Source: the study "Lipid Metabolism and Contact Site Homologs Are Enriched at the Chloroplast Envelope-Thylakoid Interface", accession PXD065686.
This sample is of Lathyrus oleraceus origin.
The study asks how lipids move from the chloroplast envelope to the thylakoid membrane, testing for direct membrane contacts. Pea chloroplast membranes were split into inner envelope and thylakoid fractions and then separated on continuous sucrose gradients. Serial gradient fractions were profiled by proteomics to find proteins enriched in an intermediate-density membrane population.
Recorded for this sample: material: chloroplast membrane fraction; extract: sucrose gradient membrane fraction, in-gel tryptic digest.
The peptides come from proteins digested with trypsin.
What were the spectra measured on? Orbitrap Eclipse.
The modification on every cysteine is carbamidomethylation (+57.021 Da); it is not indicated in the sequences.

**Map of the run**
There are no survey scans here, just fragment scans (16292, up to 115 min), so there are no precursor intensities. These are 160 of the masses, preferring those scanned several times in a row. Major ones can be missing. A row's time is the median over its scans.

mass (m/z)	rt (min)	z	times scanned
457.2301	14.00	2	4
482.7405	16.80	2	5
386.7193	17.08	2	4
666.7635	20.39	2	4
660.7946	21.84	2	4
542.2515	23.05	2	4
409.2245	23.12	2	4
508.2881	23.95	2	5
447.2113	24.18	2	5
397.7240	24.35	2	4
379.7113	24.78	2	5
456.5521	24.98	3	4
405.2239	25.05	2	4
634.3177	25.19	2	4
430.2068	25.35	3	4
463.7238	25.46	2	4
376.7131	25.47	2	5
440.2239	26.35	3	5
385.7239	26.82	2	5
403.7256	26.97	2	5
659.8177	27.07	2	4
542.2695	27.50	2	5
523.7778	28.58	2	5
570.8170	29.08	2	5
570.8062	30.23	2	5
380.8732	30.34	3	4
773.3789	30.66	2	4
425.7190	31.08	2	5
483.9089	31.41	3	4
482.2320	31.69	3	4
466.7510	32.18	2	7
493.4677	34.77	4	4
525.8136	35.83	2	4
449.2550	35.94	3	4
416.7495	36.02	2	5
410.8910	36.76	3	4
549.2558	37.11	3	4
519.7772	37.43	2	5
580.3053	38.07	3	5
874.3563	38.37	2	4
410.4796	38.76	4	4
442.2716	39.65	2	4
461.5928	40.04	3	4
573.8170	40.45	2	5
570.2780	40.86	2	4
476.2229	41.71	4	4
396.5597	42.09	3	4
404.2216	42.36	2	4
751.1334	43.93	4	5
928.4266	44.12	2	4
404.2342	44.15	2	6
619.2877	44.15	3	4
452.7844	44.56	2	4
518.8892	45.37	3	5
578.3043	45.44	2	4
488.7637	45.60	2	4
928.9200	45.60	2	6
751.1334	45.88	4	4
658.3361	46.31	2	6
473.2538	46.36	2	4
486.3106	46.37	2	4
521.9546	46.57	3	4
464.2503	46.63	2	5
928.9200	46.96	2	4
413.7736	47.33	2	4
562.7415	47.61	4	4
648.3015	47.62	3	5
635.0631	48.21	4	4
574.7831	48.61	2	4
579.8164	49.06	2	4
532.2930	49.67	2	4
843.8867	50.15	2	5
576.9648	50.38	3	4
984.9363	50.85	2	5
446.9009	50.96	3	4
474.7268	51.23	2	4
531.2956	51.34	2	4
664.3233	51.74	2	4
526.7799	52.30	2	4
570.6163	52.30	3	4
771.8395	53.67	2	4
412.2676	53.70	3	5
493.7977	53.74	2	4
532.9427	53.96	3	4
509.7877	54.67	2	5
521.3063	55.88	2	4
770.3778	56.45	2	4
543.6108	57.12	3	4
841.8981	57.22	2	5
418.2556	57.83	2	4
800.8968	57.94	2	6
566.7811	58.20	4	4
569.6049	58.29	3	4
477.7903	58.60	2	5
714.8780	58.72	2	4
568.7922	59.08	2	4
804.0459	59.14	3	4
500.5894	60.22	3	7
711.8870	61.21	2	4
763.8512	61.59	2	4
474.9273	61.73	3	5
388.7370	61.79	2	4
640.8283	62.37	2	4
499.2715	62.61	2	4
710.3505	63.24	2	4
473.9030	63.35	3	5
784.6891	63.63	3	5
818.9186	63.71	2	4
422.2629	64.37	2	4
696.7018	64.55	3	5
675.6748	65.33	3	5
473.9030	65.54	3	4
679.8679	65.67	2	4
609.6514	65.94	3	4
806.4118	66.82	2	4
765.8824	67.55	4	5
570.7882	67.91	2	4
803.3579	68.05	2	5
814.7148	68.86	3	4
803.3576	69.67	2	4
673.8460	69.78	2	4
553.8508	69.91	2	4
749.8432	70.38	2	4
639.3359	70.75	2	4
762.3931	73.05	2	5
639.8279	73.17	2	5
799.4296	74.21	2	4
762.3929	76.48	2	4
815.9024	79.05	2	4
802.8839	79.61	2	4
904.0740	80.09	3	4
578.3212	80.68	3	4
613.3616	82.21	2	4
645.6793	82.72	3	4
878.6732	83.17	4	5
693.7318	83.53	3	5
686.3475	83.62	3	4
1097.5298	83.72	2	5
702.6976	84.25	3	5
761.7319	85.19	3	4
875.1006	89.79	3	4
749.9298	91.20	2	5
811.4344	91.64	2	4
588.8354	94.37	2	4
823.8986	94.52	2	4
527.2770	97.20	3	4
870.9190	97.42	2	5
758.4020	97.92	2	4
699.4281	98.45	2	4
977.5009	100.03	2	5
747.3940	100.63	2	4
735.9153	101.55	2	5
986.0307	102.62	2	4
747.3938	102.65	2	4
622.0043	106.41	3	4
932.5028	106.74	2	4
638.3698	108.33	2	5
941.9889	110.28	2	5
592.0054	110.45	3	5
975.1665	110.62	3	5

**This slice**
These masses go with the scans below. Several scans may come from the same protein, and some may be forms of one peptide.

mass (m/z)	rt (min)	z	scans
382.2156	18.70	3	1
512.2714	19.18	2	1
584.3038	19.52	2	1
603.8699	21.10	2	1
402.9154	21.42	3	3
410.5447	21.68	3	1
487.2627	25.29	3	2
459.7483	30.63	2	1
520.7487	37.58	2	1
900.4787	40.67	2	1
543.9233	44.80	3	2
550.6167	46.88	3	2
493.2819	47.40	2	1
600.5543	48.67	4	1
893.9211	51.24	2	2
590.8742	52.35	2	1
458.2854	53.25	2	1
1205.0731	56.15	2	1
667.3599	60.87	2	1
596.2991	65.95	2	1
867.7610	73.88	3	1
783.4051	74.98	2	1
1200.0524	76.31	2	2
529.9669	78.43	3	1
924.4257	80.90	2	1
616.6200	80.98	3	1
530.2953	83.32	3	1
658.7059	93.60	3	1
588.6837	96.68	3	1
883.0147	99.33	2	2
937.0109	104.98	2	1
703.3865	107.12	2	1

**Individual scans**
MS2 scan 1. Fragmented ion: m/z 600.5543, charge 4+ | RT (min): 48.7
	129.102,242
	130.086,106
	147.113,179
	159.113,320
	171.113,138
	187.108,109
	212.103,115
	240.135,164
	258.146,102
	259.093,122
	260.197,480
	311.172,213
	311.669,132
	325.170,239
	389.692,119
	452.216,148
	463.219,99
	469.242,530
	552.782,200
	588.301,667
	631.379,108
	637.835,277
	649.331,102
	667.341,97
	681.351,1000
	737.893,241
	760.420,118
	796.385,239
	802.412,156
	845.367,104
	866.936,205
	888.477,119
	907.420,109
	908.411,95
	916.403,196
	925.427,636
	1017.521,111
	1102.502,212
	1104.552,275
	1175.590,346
Top candidate: KEPNPTEEISVASEQEKQDIK
Conf.: 0.99
From: a variant or close relative of Sec-independent protein translocase protein TATA, chloroplastic (TATA, Q9XH46)
Peak assignments: 129.102 (y1-18); 130.086 (y1-17); 147.113 (y1); 159.113 (int SV-28); 171.113 (int VA); 187.108 (int SV); 212.103 (int PN); 240.135 (b2-18); 258.146 (b2); 259.093 (int EE); 260.197 (y2); 325.170 (b6-18^2); 389.692 (b7-18^2); 452.216 (b4-17); 463.219 (b8^2); 469.242 (b4); 552.782 (y9^2); 588.301 (y10^2); 631.379 (y5); 637.835 (y11^2); 649.331 (b6-18); 667.341 (b6); 681.351 (y12^2); 737.893 (y13^2); 760.420 (y6); 796.385 (b7); 802.412 (y14^2); 866.936 (y15^2); 888.477 (y7); 907.420 (b8-18); 925.427 (b8); 1017.521 (y8); 1104.552 (y9); 1175.590 (y10)

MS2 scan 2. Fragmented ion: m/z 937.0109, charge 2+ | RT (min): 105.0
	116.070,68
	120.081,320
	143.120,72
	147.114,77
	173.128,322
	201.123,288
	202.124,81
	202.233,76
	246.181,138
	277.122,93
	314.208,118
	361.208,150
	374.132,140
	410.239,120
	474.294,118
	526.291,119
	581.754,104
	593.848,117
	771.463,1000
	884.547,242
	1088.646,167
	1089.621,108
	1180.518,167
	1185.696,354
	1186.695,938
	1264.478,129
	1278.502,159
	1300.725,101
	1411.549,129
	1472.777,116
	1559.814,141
Top candidate: no reliable match
Several fragments fit a peptide of similar m/z: SIISGDNPGFIPSILDVK (2+), giving 147.114 (y1); 201.123 (b2); 246.181 (y2); 314.208 (b3); 361.208 (y3); 474.294 (y4); 771.463 (y7); 884.547 (y8); 1185.696 (y11)

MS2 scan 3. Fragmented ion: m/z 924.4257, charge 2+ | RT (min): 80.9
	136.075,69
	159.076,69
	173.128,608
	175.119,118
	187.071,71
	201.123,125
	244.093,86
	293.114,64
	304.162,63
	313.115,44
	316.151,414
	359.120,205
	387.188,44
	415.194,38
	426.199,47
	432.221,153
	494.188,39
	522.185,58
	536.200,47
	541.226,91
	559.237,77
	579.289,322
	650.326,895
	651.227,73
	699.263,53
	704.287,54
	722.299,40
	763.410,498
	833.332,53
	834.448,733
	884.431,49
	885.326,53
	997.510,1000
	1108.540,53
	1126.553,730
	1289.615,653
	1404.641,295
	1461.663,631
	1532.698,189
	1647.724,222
Top candidate: SIDAGDYEYAIAFQER
Conf.: 0.99
From: Geranylgeranyl diphosphate reductase, chloroplastic (KIW84_041657, A0A9D4XD85)
Peak assignments: 136.075 (Imm-Y); 159.076 (int DA-28); 173.128 (a2); 175.119 (y1); 187.071 (int DA); 201.123 (b2); 244.093 (int DAG); 293.114 (int YE); 304.162 (y2); 316.151 (b3); 359.120 (int DAGD); 387.188 (b4); 415.194 (y3-17); 426.199 (b5-18); 432.221 (y3); 541.226 (b6-18); 559.237 (b6); 579.289 (y4); 650.326 (y5); 704.287 (b7-18); 722.299 (b7); 763.410 (y6); 833.332 (b8-18); 834.448 (y7); 997.510 (y8); 1108.540 (y9-18); 1126.553 (y9); 1289.615 (y10); 1404.641 (y11); 1461.663 (y12); 1532.698 (y13); 1647.724 (y14)

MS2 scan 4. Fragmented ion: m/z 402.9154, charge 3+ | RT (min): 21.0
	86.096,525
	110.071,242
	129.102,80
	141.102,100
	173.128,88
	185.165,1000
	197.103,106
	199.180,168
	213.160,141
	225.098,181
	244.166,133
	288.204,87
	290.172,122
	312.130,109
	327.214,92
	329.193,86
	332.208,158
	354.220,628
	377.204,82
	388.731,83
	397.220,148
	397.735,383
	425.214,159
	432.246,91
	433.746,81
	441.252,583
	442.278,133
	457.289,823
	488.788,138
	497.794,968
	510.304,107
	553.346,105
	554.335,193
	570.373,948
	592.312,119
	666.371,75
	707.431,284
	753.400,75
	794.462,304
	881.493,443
Top candidate: VILSSHLGRPK
Conf.: 0.99
From: Phosphoglycerate kinase (KIW84_010283, A0A9D5B9J8)
Peak assignments: 86.096 (Imm-L/I); 110.071 (Imm-H); 129.102 (y1-18); 185.165 (a2); 197.103 (int SH-28); 213.160 (b2); 225.098 (int SH); 244.166 (y2); 312.130 (int SSH); 327.214 (int LGR); 354.220 (y6^2); 388.731 (y7-18^2); 397.735 (y7^2); 425.214 (int LSSH); 432.246 (y8-18^2); 441.252 (y8^2); 457.289 (y4); 488.788 (y9-18^2); 497.794 (y9^2); 553.346 (y5-17); 554.335 (y10^2); 570.373 (y5); 707.431 (y6); 794.462 (y7); 881.493 (y8)

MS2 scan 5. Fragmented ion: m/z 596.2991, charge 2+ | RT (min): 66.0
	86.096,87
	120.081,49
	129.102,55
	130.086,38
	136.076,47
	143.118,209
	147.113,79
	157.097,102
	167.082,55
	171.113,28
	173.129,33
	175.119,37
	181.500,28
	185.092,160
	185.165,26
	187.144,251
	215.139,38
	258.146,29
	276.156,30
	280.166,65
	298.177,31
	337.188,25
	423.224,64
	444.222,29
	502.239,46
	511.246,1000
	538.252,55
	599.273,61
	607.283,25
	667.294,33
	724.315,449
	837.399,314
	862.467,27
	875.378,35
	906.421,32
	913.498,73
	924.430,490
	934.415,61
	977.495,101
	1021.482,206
Top candidate: GLPSIGEDFEK
Conf.: 0.99
From: Protein LOW PSII ACCUMULATION 1 (KIW84_030999, A0A9D5B016)
Peak assignments: 86.096 (Imm-L/I); 120.081 (Imm-F); 129.102 (y1-18); 130.086 (y1-17); 143.118 (a2); 147.113 (y1); 157.097 (int PS-28); 167.082 (int PS-18); 171.113 (b2); 185.092 (int PS); 258.146 (y2-18); 276.156 (y2); 280.166 (int LPS-18); 298.177 (int LPS); 337.188 (b4-18); 423.224 (y3); 502.239 (y9-18^2); 511.246 (y9^2); 538.252 (y4); 667.294 (y5); 724.315 (y6); 837.399 (y7); 906.421 (y8-18); 924.430 (y8); 1021.482 (y9)

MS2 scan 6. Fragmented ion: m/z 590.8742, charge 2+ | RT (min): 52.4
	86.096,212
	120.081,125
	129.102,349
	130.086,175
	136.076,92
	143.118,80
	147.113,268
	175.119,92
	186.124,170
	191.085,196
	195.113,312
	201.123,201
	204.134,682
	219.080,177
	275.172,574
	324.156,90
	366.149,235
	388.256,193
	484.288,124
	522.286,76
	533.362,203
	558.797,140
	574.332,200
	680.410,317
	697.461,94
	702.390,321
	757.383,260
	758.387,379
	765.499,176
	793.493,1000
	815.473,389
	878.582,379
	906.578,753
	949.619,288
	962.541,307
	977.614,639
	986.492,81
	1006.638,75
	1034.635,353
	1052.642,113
Top candidate: DIVRPVIIAGK
Conf.: 0.99
From: Protein LOW PSII ACCUMULATION 1 (KIW84_030999, A0A9D5B016)
Peak assignments: 86.096 (Imm-L/I); 129.102 (y1-18); 130.086 (y1-17); 147.113 (y1); 186.124 (y2-18); 201.123 (a2); 204.134 (y2); 275.172 (y3); 388.256 (y4); 484.288 (b4); 533.362 (y10^2); 680.410 (b6); 697.461 (y7); 765.499 (a7); 793.493 (b7); 878.582 (a8); 906.578 (b8); 949.619 (a9); 977.614 (b9); 1006.638 (a10); 1034.635 (b10)

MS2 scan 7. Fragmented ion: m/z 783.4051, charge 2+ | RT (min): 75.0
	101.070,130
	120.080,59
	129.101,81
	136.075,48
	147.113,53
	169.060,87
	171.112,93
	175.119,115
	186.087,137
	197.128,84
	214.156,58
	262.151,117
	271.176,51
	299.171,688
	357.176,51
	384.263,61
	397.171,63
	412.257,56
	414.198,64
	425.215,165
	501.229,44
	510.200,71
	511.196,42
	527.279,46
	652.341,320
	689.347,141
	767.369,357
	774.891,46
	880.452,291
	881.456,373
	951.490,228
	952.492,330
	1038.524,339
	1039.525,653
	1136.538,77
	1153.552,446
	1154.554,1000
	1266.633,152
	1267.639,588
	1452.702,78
Top candidate: unknown

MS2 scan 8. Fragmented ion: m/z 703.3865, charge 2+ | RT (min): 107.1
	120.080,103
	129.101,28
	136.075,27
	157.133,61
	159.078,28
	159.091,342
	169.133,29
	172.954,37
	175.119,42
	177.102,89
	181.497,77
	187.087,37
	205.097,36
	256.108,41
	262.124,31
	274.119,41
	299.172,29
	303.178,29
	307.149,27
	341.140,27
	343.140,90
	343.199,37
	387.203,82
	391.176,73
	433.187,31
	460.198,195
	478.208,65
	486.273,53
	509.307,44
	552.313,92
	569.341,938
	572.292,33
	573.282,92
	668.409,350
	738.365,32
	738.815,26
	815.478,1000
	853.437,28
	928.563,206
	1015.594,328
Top candidate: GFWSIFVPPVTR
Conf.: 0.99
From: LETM1-like protein (KIW84_062264, A0A9D4W7Y5)
Peak assignments: 120.080 (Imm-F); 159.091 (Imm-W); 175.119 (y1); 177.102 (a2); 187.087 (b2-18); 205.097 (b2); 256.108 (int WS-18); 274.119 (int WS); 387.203 (int WSI); 391.176 (b3); 460.198 (b4-18); 478.208 (b4); 552.313 (y5-17); 569.341 (y5); 573.282 (b5-18); 668.409 (y6); 738.365 (b6); 815.478 (y7); 928.563 (y8); 1015.594 (y9)

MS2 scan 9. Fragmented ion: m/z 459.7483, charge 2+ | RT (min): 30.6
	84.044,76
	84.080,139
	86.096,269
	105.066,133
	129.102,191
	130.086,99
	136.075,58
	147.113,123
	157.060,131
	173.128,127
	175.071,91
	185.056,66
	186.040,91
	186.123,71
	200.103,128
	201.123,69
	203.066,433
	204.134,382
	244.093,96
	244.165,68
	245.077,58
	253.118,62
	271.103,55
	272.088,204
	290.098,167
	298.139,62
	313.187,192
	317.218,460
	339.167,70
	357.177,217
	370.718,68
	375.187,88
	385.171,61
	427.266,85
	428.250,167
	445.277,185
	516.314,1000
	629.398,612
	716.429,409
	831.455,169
Top candidate: SDSLLIDR
Conf.: 0.40
Could also be: SDLSLIDR (0.35); SSDIEVLR (0.05)
Peak assignments under the best match: 86.096 (Imm-L/I); 173.128 (int SL-28); 175.071 (a2); 185.056 (b2-18); 201.123 (int SL); 203.066 (b2); 272.088 (b3-18); 290.098 (b3); 385.171 (b4-18); 516.314 (y4); 629.398 (y5); 716.429 (y6); 831.455 (y7)

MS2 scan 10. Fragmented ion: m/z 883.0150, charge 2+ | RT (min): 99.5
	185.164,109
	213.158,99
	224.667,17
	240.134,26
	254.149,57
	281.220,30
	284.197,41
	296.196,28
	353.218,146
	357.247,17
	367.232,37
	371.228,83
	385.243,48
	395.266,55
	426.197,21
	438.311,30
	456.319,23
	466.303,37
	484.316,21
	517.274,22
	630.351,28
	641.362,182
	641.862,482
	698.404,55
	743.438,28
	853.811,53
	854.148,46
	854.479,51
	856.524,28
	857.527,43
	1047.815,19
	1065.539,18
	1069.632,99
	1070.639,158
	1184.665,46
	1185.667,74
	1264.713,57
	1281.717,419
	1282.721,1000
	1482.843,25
Top candidate: LVASLPN[Deamidated]GGVLLLENVR
Conf.: 0.40
From: Phosphoglycerate kinase (KIW84_010283, A0A9D5B9J8), if the peptide is right
Peak assignments: 185.164 (a2); 213.158 (b2); 284.197 (b3); 353.218 (b4-18); 371.228 (b4); 426.197 (int PN[Deamidated]GGV); 456.319 (a5); 466.303 (b5-18); 484.316 (b5); 517.274 (y4); 630.351 (y5); 641.362 (y12^2); 743.438 (y6); 856.524 (y7); 1069.632 (y10); 1184.665 (y11); 1281.717 (y12)

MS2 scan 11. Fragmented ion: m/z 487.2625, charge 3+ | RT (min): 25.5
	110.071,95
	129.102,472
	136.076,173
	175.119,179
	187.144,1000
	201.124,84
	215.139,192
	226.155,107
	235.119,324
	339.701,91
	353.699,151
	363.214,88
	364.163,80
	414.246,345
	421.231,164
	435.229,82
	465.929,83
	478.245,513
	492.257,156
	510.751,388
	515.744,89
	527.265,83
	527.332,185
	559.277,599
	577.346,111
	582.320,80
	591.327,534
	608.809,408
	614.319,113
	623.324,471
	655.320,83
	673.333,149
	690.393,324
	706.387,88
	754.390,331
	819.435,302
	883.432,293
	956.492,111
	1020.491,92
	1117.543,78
Top candidate: TLKPHEYIGM[Oxidation]VR
Conf.: 0.99
From: Geranylgeranyl diphosphate reductase, chloroplastic (KIW84_041657, A0A9D4XD85)
Peak assignments: 110.071 (Imm-H); 136.076 (Imm-Y); 175.119 (y1); 187.144 (a2); 215.139 (b2); 226.155 (int KP); 235.119 (int PH); 353.699 (b6^2); 363.214 (int KPH); 364.163 (int PHE); 414.246 (y4-64); 435.229 (b7^2); 465.929 (parent-64^3); 478.245 (y4); 492.257 (int KPHE); 510.751 (y8^2); 527.332 (y5-64); 559.277 (y9^2); 577.346 (b5); 591.327 (y5); 614.319 (y10-18^2); 623.324 (y10^2); 690.393 (y6-64); 706.387 (b6); 754.390 (y6); 819.435 (y7-64); 883.432 (y7); 956.492 (y8-64); 1020.491 (y8); 1117.543 (y9)

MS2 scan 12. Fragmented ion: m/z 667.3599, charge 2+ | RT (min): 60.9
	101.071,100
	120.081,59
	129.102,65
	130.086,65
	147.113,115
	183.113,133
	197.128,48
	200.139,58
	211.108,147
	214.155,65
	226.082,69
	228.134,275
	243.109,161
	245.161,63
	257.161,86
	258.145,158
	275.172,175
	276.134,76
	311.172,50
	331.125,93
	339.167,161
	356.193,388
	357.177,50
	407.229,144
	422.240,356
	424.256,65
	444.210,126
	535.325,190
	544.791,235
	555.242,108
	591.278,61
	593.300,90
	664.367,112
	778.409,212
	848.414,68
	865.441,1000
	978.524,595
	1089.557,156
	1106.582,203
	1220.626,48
Top candidate: LNQLSNELFQK
Conf.: 0.99
From: Protein TIC 214 (ycf1, A0A0F6NG81)
Peak assignments: 101.071 (Imm-Q); 120.081 (Imm-F); 129.102 (y1-18); 130.086 (y1-17); 147.113 (y1); 200.139 (a2); 211.108 (b2-17); 228.134 (b2); 243.109 (int NQ); 257.161 (y2-18); 258.145 (y2-17); 275.172 (y2); 276.134 (int FQ); 331.125 (int SNE); 339.167 (b3-17); 356.193 (b3); 357.177 (int NEL); 422.240 (y3); 444.210 (int LSNE); 535.325 (y4); 544.791 (y9-18^2); 664.367 (y5); 778.409 (y6); 848.414 (y7-17); 865.441 (y7); 978.524 (y8); 1089.557 (y9-17); 1106.582 (y9); 1220.626 (y10)

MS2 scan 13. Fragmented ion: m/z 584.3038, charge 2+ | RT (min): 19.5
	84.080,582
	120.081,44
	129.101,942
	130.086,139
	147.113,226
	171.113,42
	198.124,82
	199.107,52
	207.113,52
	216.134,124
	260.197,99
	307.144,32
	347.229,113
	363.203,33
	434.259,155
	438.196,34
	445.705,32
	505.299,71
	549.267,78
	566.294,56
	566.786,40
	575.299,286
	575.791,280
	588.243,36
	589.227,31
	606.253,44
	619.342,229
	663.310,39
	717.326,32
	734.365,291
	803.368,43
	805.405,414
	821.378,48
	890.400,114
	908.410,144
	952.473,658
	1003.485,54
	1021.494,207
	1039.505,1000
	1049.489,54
Top candidate: KSFADNASSLK
Conf.: 0.99
From: Membrane-associated protein VIPP1, chloroplastic (VIPP1, Q03943)
Peak assignments: 84.080 (Imm-K-17); 120.081 (Imm-F); 129.101 (y1-18); 130.086 (y1-17); 147.113 (y1); 198.124 (b2-18); 199.107 (b2-17); 216.134 (b2); 260.197 (y2); 347.229 (y3); 363.203 (b3); 434.259 (y4); 445.705 (b9-18^2); 505.299 (y5); 549.267 (b5); 575.299 (parent-18^2); 575.791 (parent-17^2); 619.342 (y6); 663.310 (b6); 717.326 (b7-17); 734.365 (y7); 803.368 (b8-18); 805.405 (y8); 821.378 (b8); 890.400 (b9-18); 908.410 (b9); 952.473 (y9); 1003.485 (b10-18); 1021.494 (b10); 1039.505 (y10)

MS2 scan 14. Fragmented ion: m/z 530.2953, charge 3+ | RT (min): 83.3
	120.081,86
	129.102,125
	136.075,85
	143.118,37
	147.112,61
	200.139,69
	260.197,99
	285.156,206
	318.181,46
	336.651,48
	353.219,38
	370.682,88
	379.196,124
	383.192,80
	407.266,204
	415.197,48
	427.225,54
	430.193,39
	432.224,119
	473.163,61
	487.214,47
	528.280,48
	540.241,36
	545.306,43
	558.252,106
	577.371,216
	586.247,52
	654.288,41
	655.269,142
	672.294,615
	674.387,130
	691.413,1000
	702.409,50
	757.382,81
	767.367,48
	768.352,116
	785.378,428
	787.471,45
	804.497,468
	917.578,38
Top candidate: AKDN[Deamidated]GANIINGLFLK
Conf.: 0.95
From: Geranylgeranyl diphosphate reductase, chloroplastic (KIW84_041657, A0A9D4XD85)
Peak assignments: 120.081 (Imm-F); 129.102 (y1-18); 147.112 (y1); 200.139 (b2); 260.197 (y2); 285.156 (int ING); 318.181 (int GLF); 336.651 (b7^2); 407.266 (y3); 430.193 (b4); 432.224 (int NGLF); 487.214 (b5); 540.241 (b6-18); 558.252 (b6); 577.371 (y5); 654.288 (b7-18); 655.269 (b7-17); 672.294 (b7); 674.387 (y6-17); 691.413 (y6); 757.382 (a8); 767.367 (b8-18); 768.352 (b8-17); 785.378 (b8); 787.471 (y7-17); 804.497 (y7); 917.578 (y8)

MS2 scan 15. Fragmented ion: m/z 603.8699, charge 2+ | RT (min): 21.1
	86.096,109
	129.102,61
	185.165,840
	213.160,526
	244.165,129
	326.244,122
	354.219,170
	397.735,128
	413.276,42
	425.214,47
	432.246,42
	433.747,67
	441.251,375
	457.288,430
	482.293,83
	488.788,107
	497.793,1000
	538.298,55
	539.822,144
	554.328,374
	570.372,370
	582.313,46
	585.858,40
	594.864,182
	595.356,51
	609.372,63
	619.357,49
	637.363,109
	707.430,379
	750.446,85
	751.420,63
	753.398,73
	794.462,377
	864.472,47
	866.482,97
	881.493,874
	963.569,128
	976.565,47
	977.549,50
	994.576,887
The same neutral mass as scan 4, at another charge and at about the same time. Recurring here: scan 4's y5, y6, y6^2, y7, y7^2, y8, y8^2 and y9^2.
Top candidate: VILSSHLGRPK
Conf.: 0.99
From: Phosphoglycerate kinase (KIW84_010283, A0A9D5B9J8)
Peak assignments: 86.096 (Imm-L/I); 129.102 (y1-18); 185.165 (a2); 213.160 (b2); 244.165 (y2); 326.244 (b3); 354.219 (y6^2); 397.735 (y7^2); 413.276 (b4); 425.214 (int LSSH); 432.246 (y8-18^2); 441.251 (y8^2); 457.288 (y4); 482.293 (b9^2); 488.788 (y9-18^2); 497.793 (y9^2); 570.372 (y5); 594.864 (parent-18^2); 595.356 (parent-17^2); 609.372 (a6); 619.357 (b6-18); 637.363 (b6); 707.430 (y6); 750.446 (b7); 794.462 (y7); 864.472 (y8-17); 881.493 (y8); 963.569 (b9); 976.565 (y9-18); 977.549 (y9-17); 994.576 (y9)

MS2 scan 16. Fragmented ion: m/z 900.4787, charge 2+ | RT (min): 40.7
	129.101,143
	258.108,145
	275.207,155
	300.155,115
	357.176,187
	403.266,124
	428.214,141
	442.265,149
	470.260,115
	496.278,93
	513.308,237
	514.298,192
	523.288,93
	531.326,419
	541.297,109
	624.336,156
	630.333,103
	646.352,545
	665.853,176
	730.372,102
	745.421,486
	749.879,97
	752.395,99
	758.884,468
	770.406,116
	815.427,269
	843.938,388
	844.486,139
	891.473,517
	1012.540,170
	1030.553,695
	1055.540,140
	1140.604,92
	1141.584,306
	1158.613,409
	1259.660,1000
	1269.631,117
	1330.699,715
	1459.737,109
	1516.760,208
Top candidate: LGLGEATQEGVVDQQKK
Conf.: 0.99
From: Plastid inner envelope membrane protein (FAX1, A0A0B4R6Z8)
Peak assignments: 129.101 (y1-18); 258.108 (int QE); 275.207 (y2); 300.155 (int LGE); 357.176 (int GLGE); 403.266 (y3); 442.265 (a5); 470.260 (b5); 514.298 (y4-17); 523.288 (b6-18); 531.326 (y4); 541.297 (b6); 624.336 (b7-18); 630.333 (y11^2); 646.352 (y5); 665.853 (y12^2); 730.372 (y13^2); 745.421 (y6); 749.879 (y14-18^2); 752.395 (b8-18); 758.884 (y14^2); 770.406 (b8); 815.427 (y15^2); 843.938 (y16^2); 844.486 (y7); 891.473 (parent-18^2); 1012.540 (y9-18); 1030.553 (y9); 1055.540 (b11); 1140.604 (y10-18); 1141.584 (y10-17); 1158.613 (y10); 1259.660 (y11); 1269.631 (b13); 1330.699 (y12); 1459.737 (y13); 1516.760 (y14)

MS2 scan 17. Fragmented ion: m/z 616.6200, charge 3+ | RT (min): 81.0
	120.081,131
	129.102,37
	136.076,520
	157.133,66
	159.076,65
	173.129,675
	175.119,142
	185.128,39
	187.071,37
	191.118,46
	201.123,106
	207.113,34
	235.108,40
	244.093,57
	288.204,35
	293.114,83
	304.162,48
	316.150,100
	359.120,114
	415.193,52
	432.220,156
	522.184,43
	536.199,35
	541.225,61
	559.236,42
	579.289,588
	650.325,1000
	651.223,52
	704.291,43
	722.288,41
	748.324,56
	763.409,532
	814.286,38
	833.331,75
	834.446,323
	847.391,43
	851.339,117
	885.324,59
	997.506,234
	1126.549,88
Same neutral mass as scan 3, in a different charge state and at about the same time. Shared peaks include scan 3's y2, y3, y4, y5, y6, y7, y8 and y9.
Top candidate: SIDAGDYEYAIAFQER
Conf.: 0.99
From: Geranylgeranyl diphosphate reductase, chloroplastic (KIW84_041657, A0A9D4XD85)
Peak assignments: 120.081 (Imm-F); 136.076 (Imm-Y); 157.133 (int AI-28); 159.076 (int DA-28); 173.129 (a2); 175.119 (y1); 185.128 (int AI); 187.071 (int DA); 201.123 (b2); 207.113 (int YA-28); 235.108 (int YA); 244.093 (int DAG); 293.114 (int YE); 304.162 (y2); 316.150 (b3); 359.120 (int DAGD); 415.193 (y3-17); 432.220 (y3); 541.225 (b6-18); 559.236 (b6); 579.289 (y4); 650.325 (y5); 704.291 (b7-18); 763.409 (y6); 833.331 (b8-18); 834.446 (y7); 851.339 (b8); 997.506 (y8); 1126.549 (y9)

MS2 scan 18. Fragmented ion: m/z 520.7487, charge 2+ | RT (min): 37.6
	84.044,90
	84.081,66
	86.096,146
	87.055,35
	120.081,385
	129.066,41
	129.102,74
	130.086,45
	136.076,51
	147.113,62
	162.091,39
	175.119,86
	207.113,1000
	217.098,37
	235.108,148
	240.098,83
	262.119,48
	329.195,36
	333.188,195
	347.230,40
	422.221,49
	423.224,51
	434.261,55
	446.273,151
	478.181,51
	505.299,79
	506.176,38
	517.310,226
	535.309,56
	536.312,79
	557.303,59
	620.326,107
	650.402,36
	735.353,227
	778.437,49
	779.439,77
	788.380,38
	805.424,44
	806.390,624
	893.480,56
Compared with scan 13, the neutral mass is about 127.11 Da lighter. Recurring here: scan 13's y1, y3, y4 and y5.
Top candidate: SFADN[Deamidated]ASSLK
Conf.: 0.99
From: Membrane-associated protein VIPP1, chloroplastic (VIPP1, Q03943)
Peak assignments: 84.081 (Imm-K-17); 86.096 (Imm-L/I); 120.081 (Imm-F); 129.102 (y1-18); 130.086 (y1-17); 147.113 (y1); 207.113 (a2); 217.098 (b2-18); 235.108 (b2); 347.230 (y3); 434.261 (y4); 505.299 (y5); 620.326 (y6); 735.353 (y7); 788.380 (y8-18); 806.390 (y8)

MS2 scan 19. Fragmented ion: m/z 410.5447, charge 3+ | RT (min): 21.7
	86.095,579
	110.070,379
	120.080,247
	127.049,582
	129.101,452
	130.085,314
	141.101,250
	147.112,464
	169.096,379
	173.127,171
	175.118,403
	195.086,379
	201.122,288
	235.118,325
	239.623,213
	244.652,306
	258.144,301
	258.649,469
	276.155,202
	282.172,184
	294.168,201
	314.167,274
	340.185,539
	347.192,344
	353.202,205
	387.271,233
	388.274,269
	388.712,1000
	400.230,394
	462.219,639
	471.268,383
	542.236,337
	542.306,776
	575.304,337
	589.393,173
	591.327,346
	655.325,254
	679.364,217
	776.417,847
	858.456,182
Top candidate: IGHSM[Oxidation]ILDAEK
Conf.: 0.99
From: Cysteine synthase (KIW84_073094, A0A9D4VMZ2)
Peak assignments: 86.095 (Imm-L/I); 110.070 (Imm-H); 129.101 (y1-18); 130.085 (y1-17); 147.112 (y1); 258.144 (y2-18); 276.155 (y2); 347.192 (y3); 462.219 (y4); 542.236 (b5); 575.304 (y5); 591.327 (b6-64); 655.325 (b6); 858.456 (y8-64)
Probable second peptide in the scan: GDPAIPHAAPQR (3+), giving 175.118 (y1); 400.230 (y3); 471.268 (y4); 542.306 (y5); 679.364 (y6); 776.417 (y7)

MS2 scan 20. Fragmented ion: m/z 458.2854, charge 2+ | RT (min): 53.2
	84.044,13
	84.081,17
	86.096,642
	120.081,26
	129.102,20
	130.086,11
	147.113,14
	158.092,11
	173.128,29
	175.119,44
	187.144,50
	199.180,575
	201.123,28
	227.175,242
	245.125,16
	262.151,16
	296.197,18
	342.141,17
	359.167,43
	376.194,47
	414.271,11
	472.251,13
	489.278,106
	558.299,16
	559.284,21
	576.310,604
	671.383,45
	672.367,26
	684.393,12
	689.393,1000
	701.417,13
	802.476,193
Top candidate: ILISLNSR
Conf.: 0.99
From: Protein TIC 214 (ycf1, A0A0F6NG81)
Peak assignments: 86.096 (Imm-L/I); 158.092 (y1-17); 173.128 (int IS-28); 175.119 (y1); 199.180 (a2); 201.123 (int IS); 227.175 (b2); 245.125 (y2-17); 262.151 (y2); 359.167 (y3-17); 376.194 (y3); 472.251 (y4-17); 489.278 (y4); 558.299 (y5-18); 559.284 (y5-17); 576.310 (y5); 671.383 (y6-18); 672.367 (y6-17); 689.393 (y6); 802.476 (y7)

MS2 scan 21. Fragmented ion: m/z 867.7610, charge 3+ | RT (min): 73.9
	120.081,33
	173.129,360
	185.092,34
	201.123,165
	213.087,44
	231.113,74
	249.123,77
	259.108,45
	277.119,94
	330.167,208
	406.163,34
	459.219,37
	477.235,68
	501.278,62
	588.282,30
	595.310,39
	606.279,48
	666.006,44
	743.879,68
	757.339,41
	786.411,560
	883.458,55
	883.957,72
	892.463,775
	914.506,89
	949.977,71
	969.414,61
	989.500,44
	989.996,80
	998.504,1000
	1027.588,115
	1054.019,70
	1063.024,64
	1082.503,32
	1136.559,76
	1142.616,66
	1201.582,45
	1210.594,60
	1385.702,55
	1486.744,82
Top candidate: SLEFEPDPSLTNEDLKPTSPTQR
Conf.: 0.99
From: Neuronal calcium sensor 1 (KIW84_062087, A0A9D4W5Z4)
Peak assignments: 120.081 (Imm-F); 173.129 (a2); 185.092 (int PS); 201.123 (b2); 213.087 (int PD); 249.123 (int EF-28); 259.108 (int EF-18); 277.119 (int EF); 330.167 (b3); 406.163 (int EFE); 459.219 (b4-18); 477.235 (b4); 501.278 (y4); 606.279 (b5); 743.879 (y13^2); 786.411 (y7); 883.458 (y16-18^2); 883.957 (y16-17^2); 892.463 (y16^2); 914.506 (y8); 949.977 (y17^2); 989.500 (y18-18^2); 989.996 (y18-17^2); 998.504 (y18^2); 1027.588 (y9); 1054.019 (y19-18^2); 1063.024 (y19^2); 1136.559 (y20^2); 1142.616 (y10); 1385.702 (y12); 1486.744 (y13)

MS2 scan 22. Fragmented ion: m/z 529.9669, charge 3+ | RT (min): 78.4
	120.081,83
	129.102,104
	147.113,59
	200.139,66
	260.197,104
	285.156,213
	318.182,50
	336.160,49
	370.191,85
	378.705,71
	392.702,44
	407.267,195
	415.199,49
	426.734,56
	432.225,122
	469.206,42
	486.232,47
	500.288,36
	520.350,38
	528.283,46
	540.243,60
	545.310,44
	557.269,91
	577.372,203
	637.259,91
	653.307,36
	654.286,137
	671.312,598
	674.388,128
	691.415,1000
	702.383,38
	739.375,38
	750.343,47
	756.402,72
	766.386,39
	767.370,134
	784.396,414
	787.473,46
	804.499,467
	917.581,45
Against scan 14, this peptide measures about 0.99 Da lighter. The peaks in common include that scan's b2, y1, y2, y3, y5, y6, y7 and y8. Moved by the same mass, divided by the ion's charge: that scan's b5 to 486.232, b6 to 557.269, b7 to 671.312, b7^2 to 336.160, b8 to 784.396.
Top candidate: AKDNGANIINGLFLK
Conf.: 0.99
From: Geranylgeranyl diphosphate reductase, chloroplastic (KIW84_041657, A0A9D4XD85)
Peak assignments: 120.081 (Imm-F); 129.102 (y1-18); 147.113 (y1); 200.139 (b2); 260.197 (y2); 285.156 (int ING); 318.182 (int GLF); 336.160 (b7^2); 392.702 (b8^2); 407.267 (y3); 432.225 (int NGLF); 469.206 (b5-17); 486.232 (b5); 520.350 (y4); 540.243 (b6-17); 557.269 (b6); 577.372 (y5); 653.307 (b7-18); 654.286 (b7-17); 671.312 (b7); 674.388 (y6-17); 691.415 (y6); 756.402 (a8); 766.386 (b8-18); 767.370 (b8-17); 784.396 (b8); 787.473 (y7-17); 804.499 (y7); 917.581 (y8)

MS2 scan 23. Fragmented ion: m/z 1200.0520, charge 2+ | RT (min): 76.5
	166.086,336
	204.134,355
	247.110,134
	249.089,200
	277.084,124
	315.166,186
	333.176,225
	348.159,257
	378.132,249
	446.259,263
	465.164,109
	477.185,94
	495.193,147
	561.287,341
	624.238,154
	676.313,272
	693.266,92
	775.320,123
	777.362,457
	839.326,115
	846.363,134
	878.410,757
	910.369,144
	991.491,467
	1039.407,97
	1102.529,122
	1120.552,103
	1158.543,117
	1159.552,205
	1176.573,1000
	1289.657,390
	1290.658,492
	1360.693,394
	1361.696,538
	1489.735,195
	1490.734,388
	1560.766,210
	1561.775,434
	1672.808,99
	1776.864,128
Top candidate: VM[Oxidation]TM[Oxidation]ESQAEALGQLTTDDLEGK
Conf.: 0.99
From: Membrane-associated protein VIPP1, chloroplastic (VIPP1, Q03943)
Peak assignments: 204.134 (y2); 247.110 (b2); 249.089 (int M[Oxidation]T); 277.084 (int M[Oxidation]E); 315.166 (y3-18); 333.176 (y3); 348.159 (b3); 378.132 (int TM[Oxidation]E); 446.259 (y4); 465.164 (int TM[Oxidation]ES); 477.185 (b4-18); 495.193 (b4); 561.287 (y5); 624.238 (b5); 676.313 (y6); 777.362 (y7); 839.326 (b7); 846.363 (b8-64); 878.410 (y8); 910.369 (b8); 991.491 (y9); 1039.407 (b9); 1102.529 (y10-17); 1159.552 (y11-17); 1176.573 (y11); 1289.657 (y12); 1290.658 (y12 isotope); 1360.693 (y13); 1361.696 (y13 isotope); 1489.735 (y14); 1560.766 (y15)

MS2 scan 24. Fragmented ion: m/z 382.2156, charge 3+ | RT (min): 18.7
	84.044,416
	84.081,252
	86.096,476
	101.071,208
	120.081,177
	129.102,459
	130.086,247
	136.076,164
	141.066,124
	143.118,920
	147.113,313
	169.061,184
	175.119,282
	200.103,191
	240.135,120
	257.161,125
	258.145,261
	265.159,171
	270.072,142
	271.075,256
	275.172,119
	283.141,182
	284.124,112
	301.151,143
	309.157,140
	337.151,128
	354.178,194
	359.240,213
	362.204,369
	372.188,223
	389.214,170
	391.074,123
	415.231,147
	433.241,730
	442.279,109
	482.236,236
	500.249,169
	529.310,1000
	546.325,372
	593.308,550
Top candidate: QATAQVLASQK
Conf.: 0.99
From: Membrane-associated protein VIPP1, chloroplastic (VIPP1, Q03943)
Peak assignments: 84.044 (Imm-Q-17); 84.081 (Imm-K-17); 86.096 (Imm-L/I); 101.071 (a1); 129.102 (y1-18); 130.086 (y1-17); 147.113 (y1); 200.103 (b2); 257.161 (y2-18); 258.145 (y2-17); 275.172 (y2); 283.141 (b3-18); 284.124 (b3-17); 301.151 (b3); 354.178 (b4-18); 362.204 (y3); 372.188 (b4); 415.231 (y4-18); 433.241 (y4); 482.236 (b5-18); 500.249 (b5); 546.325 (y5)

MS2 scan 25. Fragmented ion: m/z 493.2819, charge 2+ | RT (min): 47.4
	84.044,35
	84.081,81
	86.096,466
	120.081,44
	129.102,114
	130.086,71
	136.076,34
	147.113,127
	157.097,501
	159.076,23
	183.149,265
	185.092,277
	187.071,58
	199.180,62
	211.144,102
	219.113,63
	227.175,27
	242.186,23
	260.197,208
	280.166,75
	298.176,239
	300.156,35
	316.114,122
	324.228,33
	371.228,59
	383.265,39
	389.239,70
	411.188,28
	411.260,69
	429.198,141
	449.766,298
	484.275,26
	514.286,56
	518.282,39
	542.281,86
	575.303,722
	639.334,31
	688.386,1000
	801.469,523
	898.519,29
Top candidate: SPILGEELK
Conf.: 0.99
From: Protein TIC 214 (ycf1, A0A0F6NG81)
Peak assignments: 84.044 (Imm-E-18); 84.081 (Imm-K-17); 86.096 (Imm-L/I); 129.102 (y1-18); 130.086 (y1-17); 147.113 (y1); 157.097 (a2); 159.076 (int GE-28); 183.149 (int PI-28); 185.092 (b2); 187.071 (int GE); 199.180 (int IL-28); 211.144 (int PI); 227.175 (int IL); 242.186 (y2-18); 260.197 (y2); 280.166 (b3-18); 298.176 (b3); 300.156 (int LGE); 316.114 (int GEE); 324.228 (int PIL); 371.228 (y3-18); 383.265 (a4); 389.239 (y3); 411.260 (b4); 429.198 (int LGEE); 449.766 (y8^2); 484.275 (parent-18^2); 518.282 (y4); 575.303 (y5); 639.334 (int PILGEE); 688.386 (y6); 801.469 (y7); 898.519 (y8)

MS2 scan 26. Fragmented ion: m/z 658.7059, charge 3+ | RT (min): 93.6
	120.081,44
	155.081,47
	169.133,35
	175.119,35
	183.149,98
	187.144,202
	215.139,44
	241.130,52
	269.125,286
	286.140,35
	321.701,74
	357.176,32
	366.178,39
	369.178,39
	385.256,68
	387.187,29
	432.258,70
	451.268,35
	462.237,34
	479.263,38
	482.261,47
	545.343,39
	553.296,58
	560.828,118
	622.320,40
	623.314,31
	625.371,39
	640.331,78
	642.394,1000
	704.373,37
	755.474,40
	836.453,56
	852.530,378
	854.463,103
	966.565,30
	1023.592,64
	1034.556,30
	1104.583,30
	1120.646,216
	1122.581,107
Top candidate: TIDGLASPVPGNPLPLGLSR
Conf.: 0.99
From: Protein TRIGALACTOSYLDIACYLGLYCEROL 4, chloroplastic (KIW84_014172, A0A9D5BMH1)
Peak assignments: 155.081 (int PG); 175.119 (y1); 187.144 (a2); 215.139 (b2); 269.125 (int PGN); 286.140 (int IDG); 321.701 (y6^2); 357.176 (int DGLA); 366.178 (int PGNP); 369.178 (b4-18); 387.187 (b4); 432.258 (y4); 479.263 (int PGNPL); 482.261 (b5-18); 545.343 (y5); 553.296 (b6-18); 560.828 (y11^2); 625.371 (y6-17); 640.331 (b7-18); 642.394 (y6); 755.474 (y7); 836.453 (b9-18); 852.530 (y8); 854.463 (b9); 966.565 (y9); 1023.592 (y10); 1120.646 (y11); 1122.581 (b12)

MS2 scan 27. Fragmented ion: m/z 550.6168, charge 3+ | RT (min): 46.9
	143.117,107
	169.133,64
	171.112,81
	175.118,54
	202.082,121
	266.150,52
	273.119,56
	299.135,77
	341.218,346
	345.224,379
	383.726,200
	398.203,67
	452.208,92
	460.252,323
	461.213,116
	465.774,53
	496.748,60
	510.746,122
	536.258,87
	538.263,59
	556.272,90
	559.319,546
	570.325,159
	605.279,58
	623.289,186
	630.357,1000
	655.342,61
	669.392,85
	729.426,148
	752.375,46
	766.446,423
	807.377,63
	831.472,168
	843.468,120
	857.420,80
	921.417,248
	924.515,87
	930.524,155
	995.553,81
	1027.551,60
Top candidate: M[Oxidation]KM[Oxidation]ISPSNVAVDIGR
Conf.: 0.99
From: Geranylgeranyl diphosphate reductase, chloroplastic (KIW84_041657, A0A9D4XD85)
Peak assignments: 143.117 (int VA-28); 171.112 (int VA); 175.118 (y1); 299.135 (int PSN); 345.224 (y3); 398.203 (int PSNV); 452.208 (b8-18^2); 460.252 (y4); 461.213 (b8^2); 510.746 (b9^2); 536.258 (b4); 559.319 (y5); 605.279 (b5-18); 623.289 (b5); 630.357 (y6); 729.426 (y7); 807.377 (b7); 843.468 (y8); 857.420 (b8-64); 921.417 (b8); 1027.551 (y10)
Probable second peptide in the scan: SNAPSVVASAPVASAPPK (3+), giving 202.082 (b2); 273.119 (b3); 341.218 (y3); 556.272 (b6); 570.325 (y6); 655.342 (b7); 669.392 (y7); 766.446 (y8); 924.515 (y10); 995.553 (y11)

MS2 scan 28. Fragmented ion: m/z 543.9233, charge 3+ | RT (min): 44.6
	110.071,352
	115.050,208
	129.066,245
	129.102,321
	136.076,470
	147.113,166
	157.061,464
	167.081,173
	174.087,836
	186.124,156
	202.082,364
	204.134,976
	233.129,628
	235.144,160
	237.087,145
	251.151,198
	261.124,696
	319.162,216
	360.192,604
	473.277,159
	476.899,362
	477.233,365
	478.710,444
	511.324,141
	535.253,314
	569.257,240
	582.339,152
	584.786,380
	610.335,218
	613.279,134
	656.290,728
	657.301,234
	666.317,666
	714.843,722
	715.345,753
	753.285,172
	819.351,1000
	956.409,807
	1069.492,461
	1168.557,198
Top candidate: NSPYVLHYSSYDGK
Conf.: 0.99
From: Geranylgeranyl diphosphate reductase, chloroplastic (KIW84_041657, A0A9D4XD85)
Peak assignments: 110.071 (Imm-H); 129.102 (y1-18); 136.076 (Imm-Y); 147.113 (y1); 174.087 (a2); 186.124 (y2-18); 202.082 (b2); 204.134 (y2); 233.129 (int PY-28); 251.151 (int LH); 261.124 (int PY); 319.162 (y3); 360.192 (int PYV); 473.277 (int PYVL); 476.899 (y12^3); 477.233 (y12^3 isotope); 478.710 (y8^2); 535.253 (y9^2); 569.257 (y5); 584.786 (y10^2); 610.335 (int PYVLH); 656.290 (y6); 666.317 (y11^2); 714.843 (y12^2); 715.345 (y12^2 isotope); 819.351 (y7); 956.409 (y8); 1069.492 (y9); 1168.557 (y10)

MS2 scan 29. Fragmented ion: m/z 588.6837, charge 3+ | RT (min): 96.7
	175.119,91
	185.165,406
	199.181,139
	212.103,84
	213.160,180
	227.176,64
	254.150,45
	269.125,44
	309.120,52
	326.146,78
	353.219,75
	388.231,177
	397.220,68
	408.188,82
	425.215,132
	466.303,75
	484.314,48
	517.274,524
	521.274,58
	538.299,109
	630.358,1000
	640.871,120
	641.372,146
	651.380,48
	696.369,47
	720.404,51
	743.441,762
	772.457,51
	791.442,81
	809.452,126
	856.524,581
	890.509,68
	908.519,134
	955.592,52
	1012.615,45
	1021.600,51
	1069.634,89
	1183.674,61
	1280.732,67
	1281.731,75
Top candidate: LVASLPNGGVLLLENVR
Conf.: 0.99
From: Phosphoglycerate kinase (KIW84_010283, A0A9D5B9J8)
Peak assignments: 175.119 (y1); 185.165 (a2); 199.181 (int LL-28); 212.103 (int PN); 213.160 (b2); 227.176 (int LL); 269.125 (int PNG); 326.146 (int PNGG); 353.219 (b4-18); 388.231 (y3); 425.215 (int PNGGV); 466.303 (b5-18); 484.314 (b5); 517.274 (y4); 538.299 (int PNGGVL); 630.358 (y5); 640.871 (y12^2); 641.372 (y12^2 isotope); 743.441 (y6); 791.442 (b9-18); 809.452 (b9); 856.524 (y7); 890.509 (b10-18); 908.519 (b10); 955.592 (y8); 1012.615 (y9); 1021.600 (b11); 1069.634 (y10); 1183.674 (y11); 1280.732 (y12); 1281.731 (y12 isotope)

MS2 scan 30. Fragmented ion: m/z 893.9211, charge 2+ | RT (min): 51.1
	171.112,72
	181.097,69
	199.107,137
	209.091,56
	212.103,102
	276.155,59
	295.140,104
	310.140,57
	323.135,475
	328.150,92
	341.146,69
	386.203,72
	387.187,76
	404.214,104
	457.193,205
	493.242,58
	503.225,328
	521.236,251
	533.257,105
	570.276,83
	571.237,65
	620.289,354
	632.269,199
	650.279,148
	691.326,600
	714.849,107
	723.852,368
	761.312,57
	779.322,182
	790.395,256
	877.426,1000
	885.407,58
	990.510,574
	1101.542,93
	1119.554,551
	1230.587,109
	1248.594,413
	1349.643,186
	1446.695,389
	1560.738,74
Top candidate: EPNPTEEISVASEQEK
Conf.: 0.99
From: Sec-independent protein translocase protein TATA, chloroplastic (TATA, Q9XH46)
Peak assignments: 171.112 (int VA); 199.107 (a2); 209.091 (b2-18); 212.103 (int PN); 276.155 (y2); 310.140 (int PTE-18); 323.135 (b3-18); 328.150 (int PTE); 341.146 (b3); 386.203 (y3-18); 387.187 (y3-17); 404.214 (y3); 457.193 (int PTEE); 521.236 (b5-18); 533.257 (y4); 570.276 (int PTEEI); 620.289 (y5); 650.279 (b6-18); 691.326 (y6); 714.849 (y13-18^2); 723.852 (y13^2); 779.322 (b7-18); 790.395 (y7); 877.426 (y8); 885.407 (parent-17^2); 990.510 (y9); 1101.542 (y10-18); 1119.554 (y10); 1230.587 (y11-18); 1248.594 (y11); 1349.643 (y12); 1446.695 (y13); 1560.738 (y14)

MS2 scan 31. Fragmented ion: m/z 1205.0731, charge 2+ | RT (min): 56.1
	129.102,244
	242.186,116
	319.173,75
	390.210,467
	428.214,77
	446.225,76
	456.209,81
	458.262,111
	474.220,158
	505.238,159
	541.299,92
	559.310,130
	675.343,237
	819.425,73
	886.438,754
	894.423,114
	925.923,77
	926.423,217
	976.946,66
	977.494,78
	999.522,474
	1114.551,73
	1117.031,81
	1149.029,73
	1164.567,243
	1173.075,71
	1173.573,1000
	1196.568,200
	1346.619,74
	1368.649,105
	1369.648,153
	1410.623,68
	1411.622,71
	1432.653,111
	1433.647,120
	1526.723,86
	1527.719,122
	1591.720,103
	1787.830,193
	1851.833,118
Top candidate: IKTDTPYGTGGGM[Oxidation]DLPNGLDASGR
Conf.: 0.99
From: Photosystem II 10 kDa polypeptide, chloroplastic (KIW84_010153, A0A9D5BDU1)
Peak assignments: 242.186 (b2); 319.173 (y3); 390.210 (y4); 446.225 (int KTDT); 458.262 (b4); 505.238 (y5); 541.299 (b5-18); 559.310 (b5); 675.343 (y7); 819.425 (b7); 886.438 (y9); 925.923 (y19^2); 977.494 (b9); 999.522 (y10); 1114.551 (y11); 1173.075 (parent-64^2); 1196.568 (parent-17^2); 1346.619 (b14-64); 1368.649 (y15-64); 1369.648 (y15-64 isotope); 1410.623 (b14); 1411.622 (b14 isotope); 1432.653 (y15); 1433.647 (y15 isotope); 1526.723 (y17-64); 1527.719 (y17-64 isotope)

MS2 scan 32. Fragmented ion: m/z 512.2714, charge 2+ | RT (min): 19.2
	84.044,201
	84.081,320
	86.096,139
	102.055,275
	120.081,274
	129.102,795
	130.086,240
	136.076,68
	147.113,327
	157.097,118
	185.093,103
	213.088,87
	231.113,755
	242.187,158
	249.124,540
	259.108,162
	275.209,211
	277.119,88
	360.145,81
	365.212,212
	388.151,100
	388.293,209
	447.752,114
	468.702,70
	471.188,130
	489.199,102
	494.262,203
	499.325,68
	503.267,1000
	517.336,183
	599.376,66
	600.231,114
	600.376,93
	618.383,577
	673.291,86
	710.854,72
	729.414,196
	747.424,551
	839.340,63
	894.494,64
Top candidate: EFETELKK
Conf.: 0.99
From: Sec-independent protein translocase protein TATA, chloroplastic (TATA, Q9XH46)
Peak assignments: 84.044 (Imm-E-18); 84.081 (Imm-K-17); 86.096 (Imm-L/I); 102.055 (a1); 120.081 (Imm-F); 129.102 (y1-18); 130.086 (y1-17); 147.113 (y1); 242.187 (int LK); 249.124 (a2); 259.108 (b2-18); 275.209 (y2); 277.119 (b2); 365.212 (y6-18^2); 388.151 (b3-18); 388.293 (y3); 447.752 (y7^2); 489.199 (b4-18); 499.325 (y4-18); 503.267 (parent-18^2); 517.336 (y4); 600.376 (y5-18); 618.383 (y5); 729.414 (y6-18); 747.424 (y6); 894.494 (y7)

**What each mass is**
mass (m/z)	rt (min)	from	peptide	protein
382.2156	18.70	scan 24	QATAQVLASQK	VIPP1
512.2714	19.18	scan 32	EFETELKK	TATA
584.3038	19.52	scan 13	KSFADNASSLK	VIPP1
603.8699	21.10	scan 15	VILSSHLGRPK	Phosphoglycerate kinase (A0A9D5B9J8)
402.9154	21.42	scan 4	VILSSHLGRPK	Phosphoglycerate kinase (A0A9D5B9J8)
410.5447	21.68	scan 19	IGHSM[Oxidation]ILDAEK	Cysteine synthase (A0A9D4VMZ2)
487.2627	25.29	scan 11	TLKPHEYIGM[Oxidation]VR	Geranylgeranyl diphosphate reductase, chloroplastic (A0A9D4XD85)
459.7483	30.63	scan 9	SDSLLIDR (only a guess)	-
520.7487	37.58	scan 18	SFADN[Deamidated]ASSLK	VIPP1
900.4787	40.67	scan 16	LGLGEATQEGVVDQQKK	FAX1
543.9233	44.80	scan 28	NSPYVLHYSSYDGK	Geranylgeranyl diphosphate reductase, chloroplastic (A0A9D4XD85)
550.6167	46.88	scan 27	M[Oxidation]KM[Oxidation]ISPSNVAVDIGR	Geranylgeranyl diphosphate reductase, chloroplastic (A0A9D4XD85)
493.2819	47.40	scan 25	SPILGEELK	ycf1
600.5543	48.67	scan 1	KEPNPTEEISVASEQEKQDIK	a variant or close relative of TATA
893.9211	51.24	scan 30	EPNPTEEISVASEQEK	TATA
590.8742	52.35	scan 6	DIVRPVIIAGK	Protein LOW PSII ACCUMULATION 1 (A0A9D5B016)
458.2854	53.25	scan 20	ILISLNSR	ycf1
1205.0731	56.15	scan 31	IKTDTPYGTGGGM[Oxidation]DLPNGLDASGR	Photosystem II 10 kDa polypeptide, chloroplastic (A0A9D5BDU1)
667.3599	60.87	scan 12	LNQLSNELFQK	ycf1
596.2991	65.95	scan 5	GLPSIGEDFEK	Protein LOW PSII ACCUMULATION 1 (A0A9D5B016)
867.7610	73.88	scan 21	SLEFEPDPSLTNEDLKPTSPTQR	Neuronal calcium sensor 1 (A0A9D4W5Z4)
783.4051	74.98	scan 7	unlabelled	-
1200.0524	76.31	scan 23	VM[Oxidation]TM[Oxidation]ESQAEALGQLTTDDLEGK	VIPP1
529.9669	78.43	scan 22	AKDNGANIINGLFLK	Geranylgeranyl diphosphate reductase, chloroplastic (A0A9D4XD85)
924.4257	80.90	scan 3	SIDAGDYEYAIAFQER	Geranylgeranyl diphosphate reductase, chloroplastic (A0A9D4XD85)
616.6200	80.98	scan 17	SIDAGDYEYAIAFQER	Geranylgeranyl diphosphate reductase, chloroplastic (A0A9D4XD85)
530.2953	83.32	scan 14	AKDN[Deamidated]GANIINGLFLK	Geranylgeranyl diphosphate reductase, chloroplastic (A0A9D4XD85)
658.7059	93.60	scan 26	TIDGLASPVPGNPLPLGLSR	Protein TRIGALACTOSYLDIACYLGLYCEROL 4, chloroplastic (A0A9D5BMH1)
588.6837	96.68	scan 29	LVASLPNGGVLLLENVR	Phosphoglycerate kinase (A0A9D5B9J8)
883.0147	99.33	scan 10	LVASLPN[Deamidated]GGVLLLENVR (only a guess)	Phosphoglycerate kinase (A0A9D5B9J8), if the peptide is right
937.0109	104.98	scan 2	unlabelled	-
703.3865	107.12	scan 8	GFWSIFVPPVTR	LETM1-like protein (A0A9D4W7Y5)

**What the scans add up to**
- Scans 1, 30 and 32: 3 peptides of Sec-independent protein translocase protein TATA, chloroplastic (TATA, Q9XH46) or of its close relatives.
- Scans 3, 11, 14, 17, 22, 27 and 28: 5 peptides of Geranylgeranyl diphosphate reductase, chloroplastic (KIW84_041657, A0A9D4XD85). These scans cover residues 115-141, 153-167, 175-188 and 216-231 of its 462 residues.
- Scans 4, 15 and 29: 2 peptides of Phosphoglycerate kinase (KIW84_010283, A0A9D5B9J8). These scans cover residues 133-143 and 180-196 of its 480 residues. Scan 10 may belong here too.
- Scans 5 and 6: 2 peptides of Protein LOW PSII ACCUMULATION 1 (KIW84_030999, A0A9D5B016). These scans cover residues 290-300 and 352-362 of its 447 residues.
- Scans 12, 20 and 25: 3 peptides of Protein TIC 214 (ycf1, A0A0F6NG81). These scans cover residues 417-427, 959-967 and 1633-1640 of its 1720 residues.
- Scans 13, 18, 23 and 24: 4 peptides of Membrane-associated protein VIPP1, chloroplastic (VIPP1, Q03943). These scans cover residues 105-115, 155-165 and 235-256 of its 323 residues.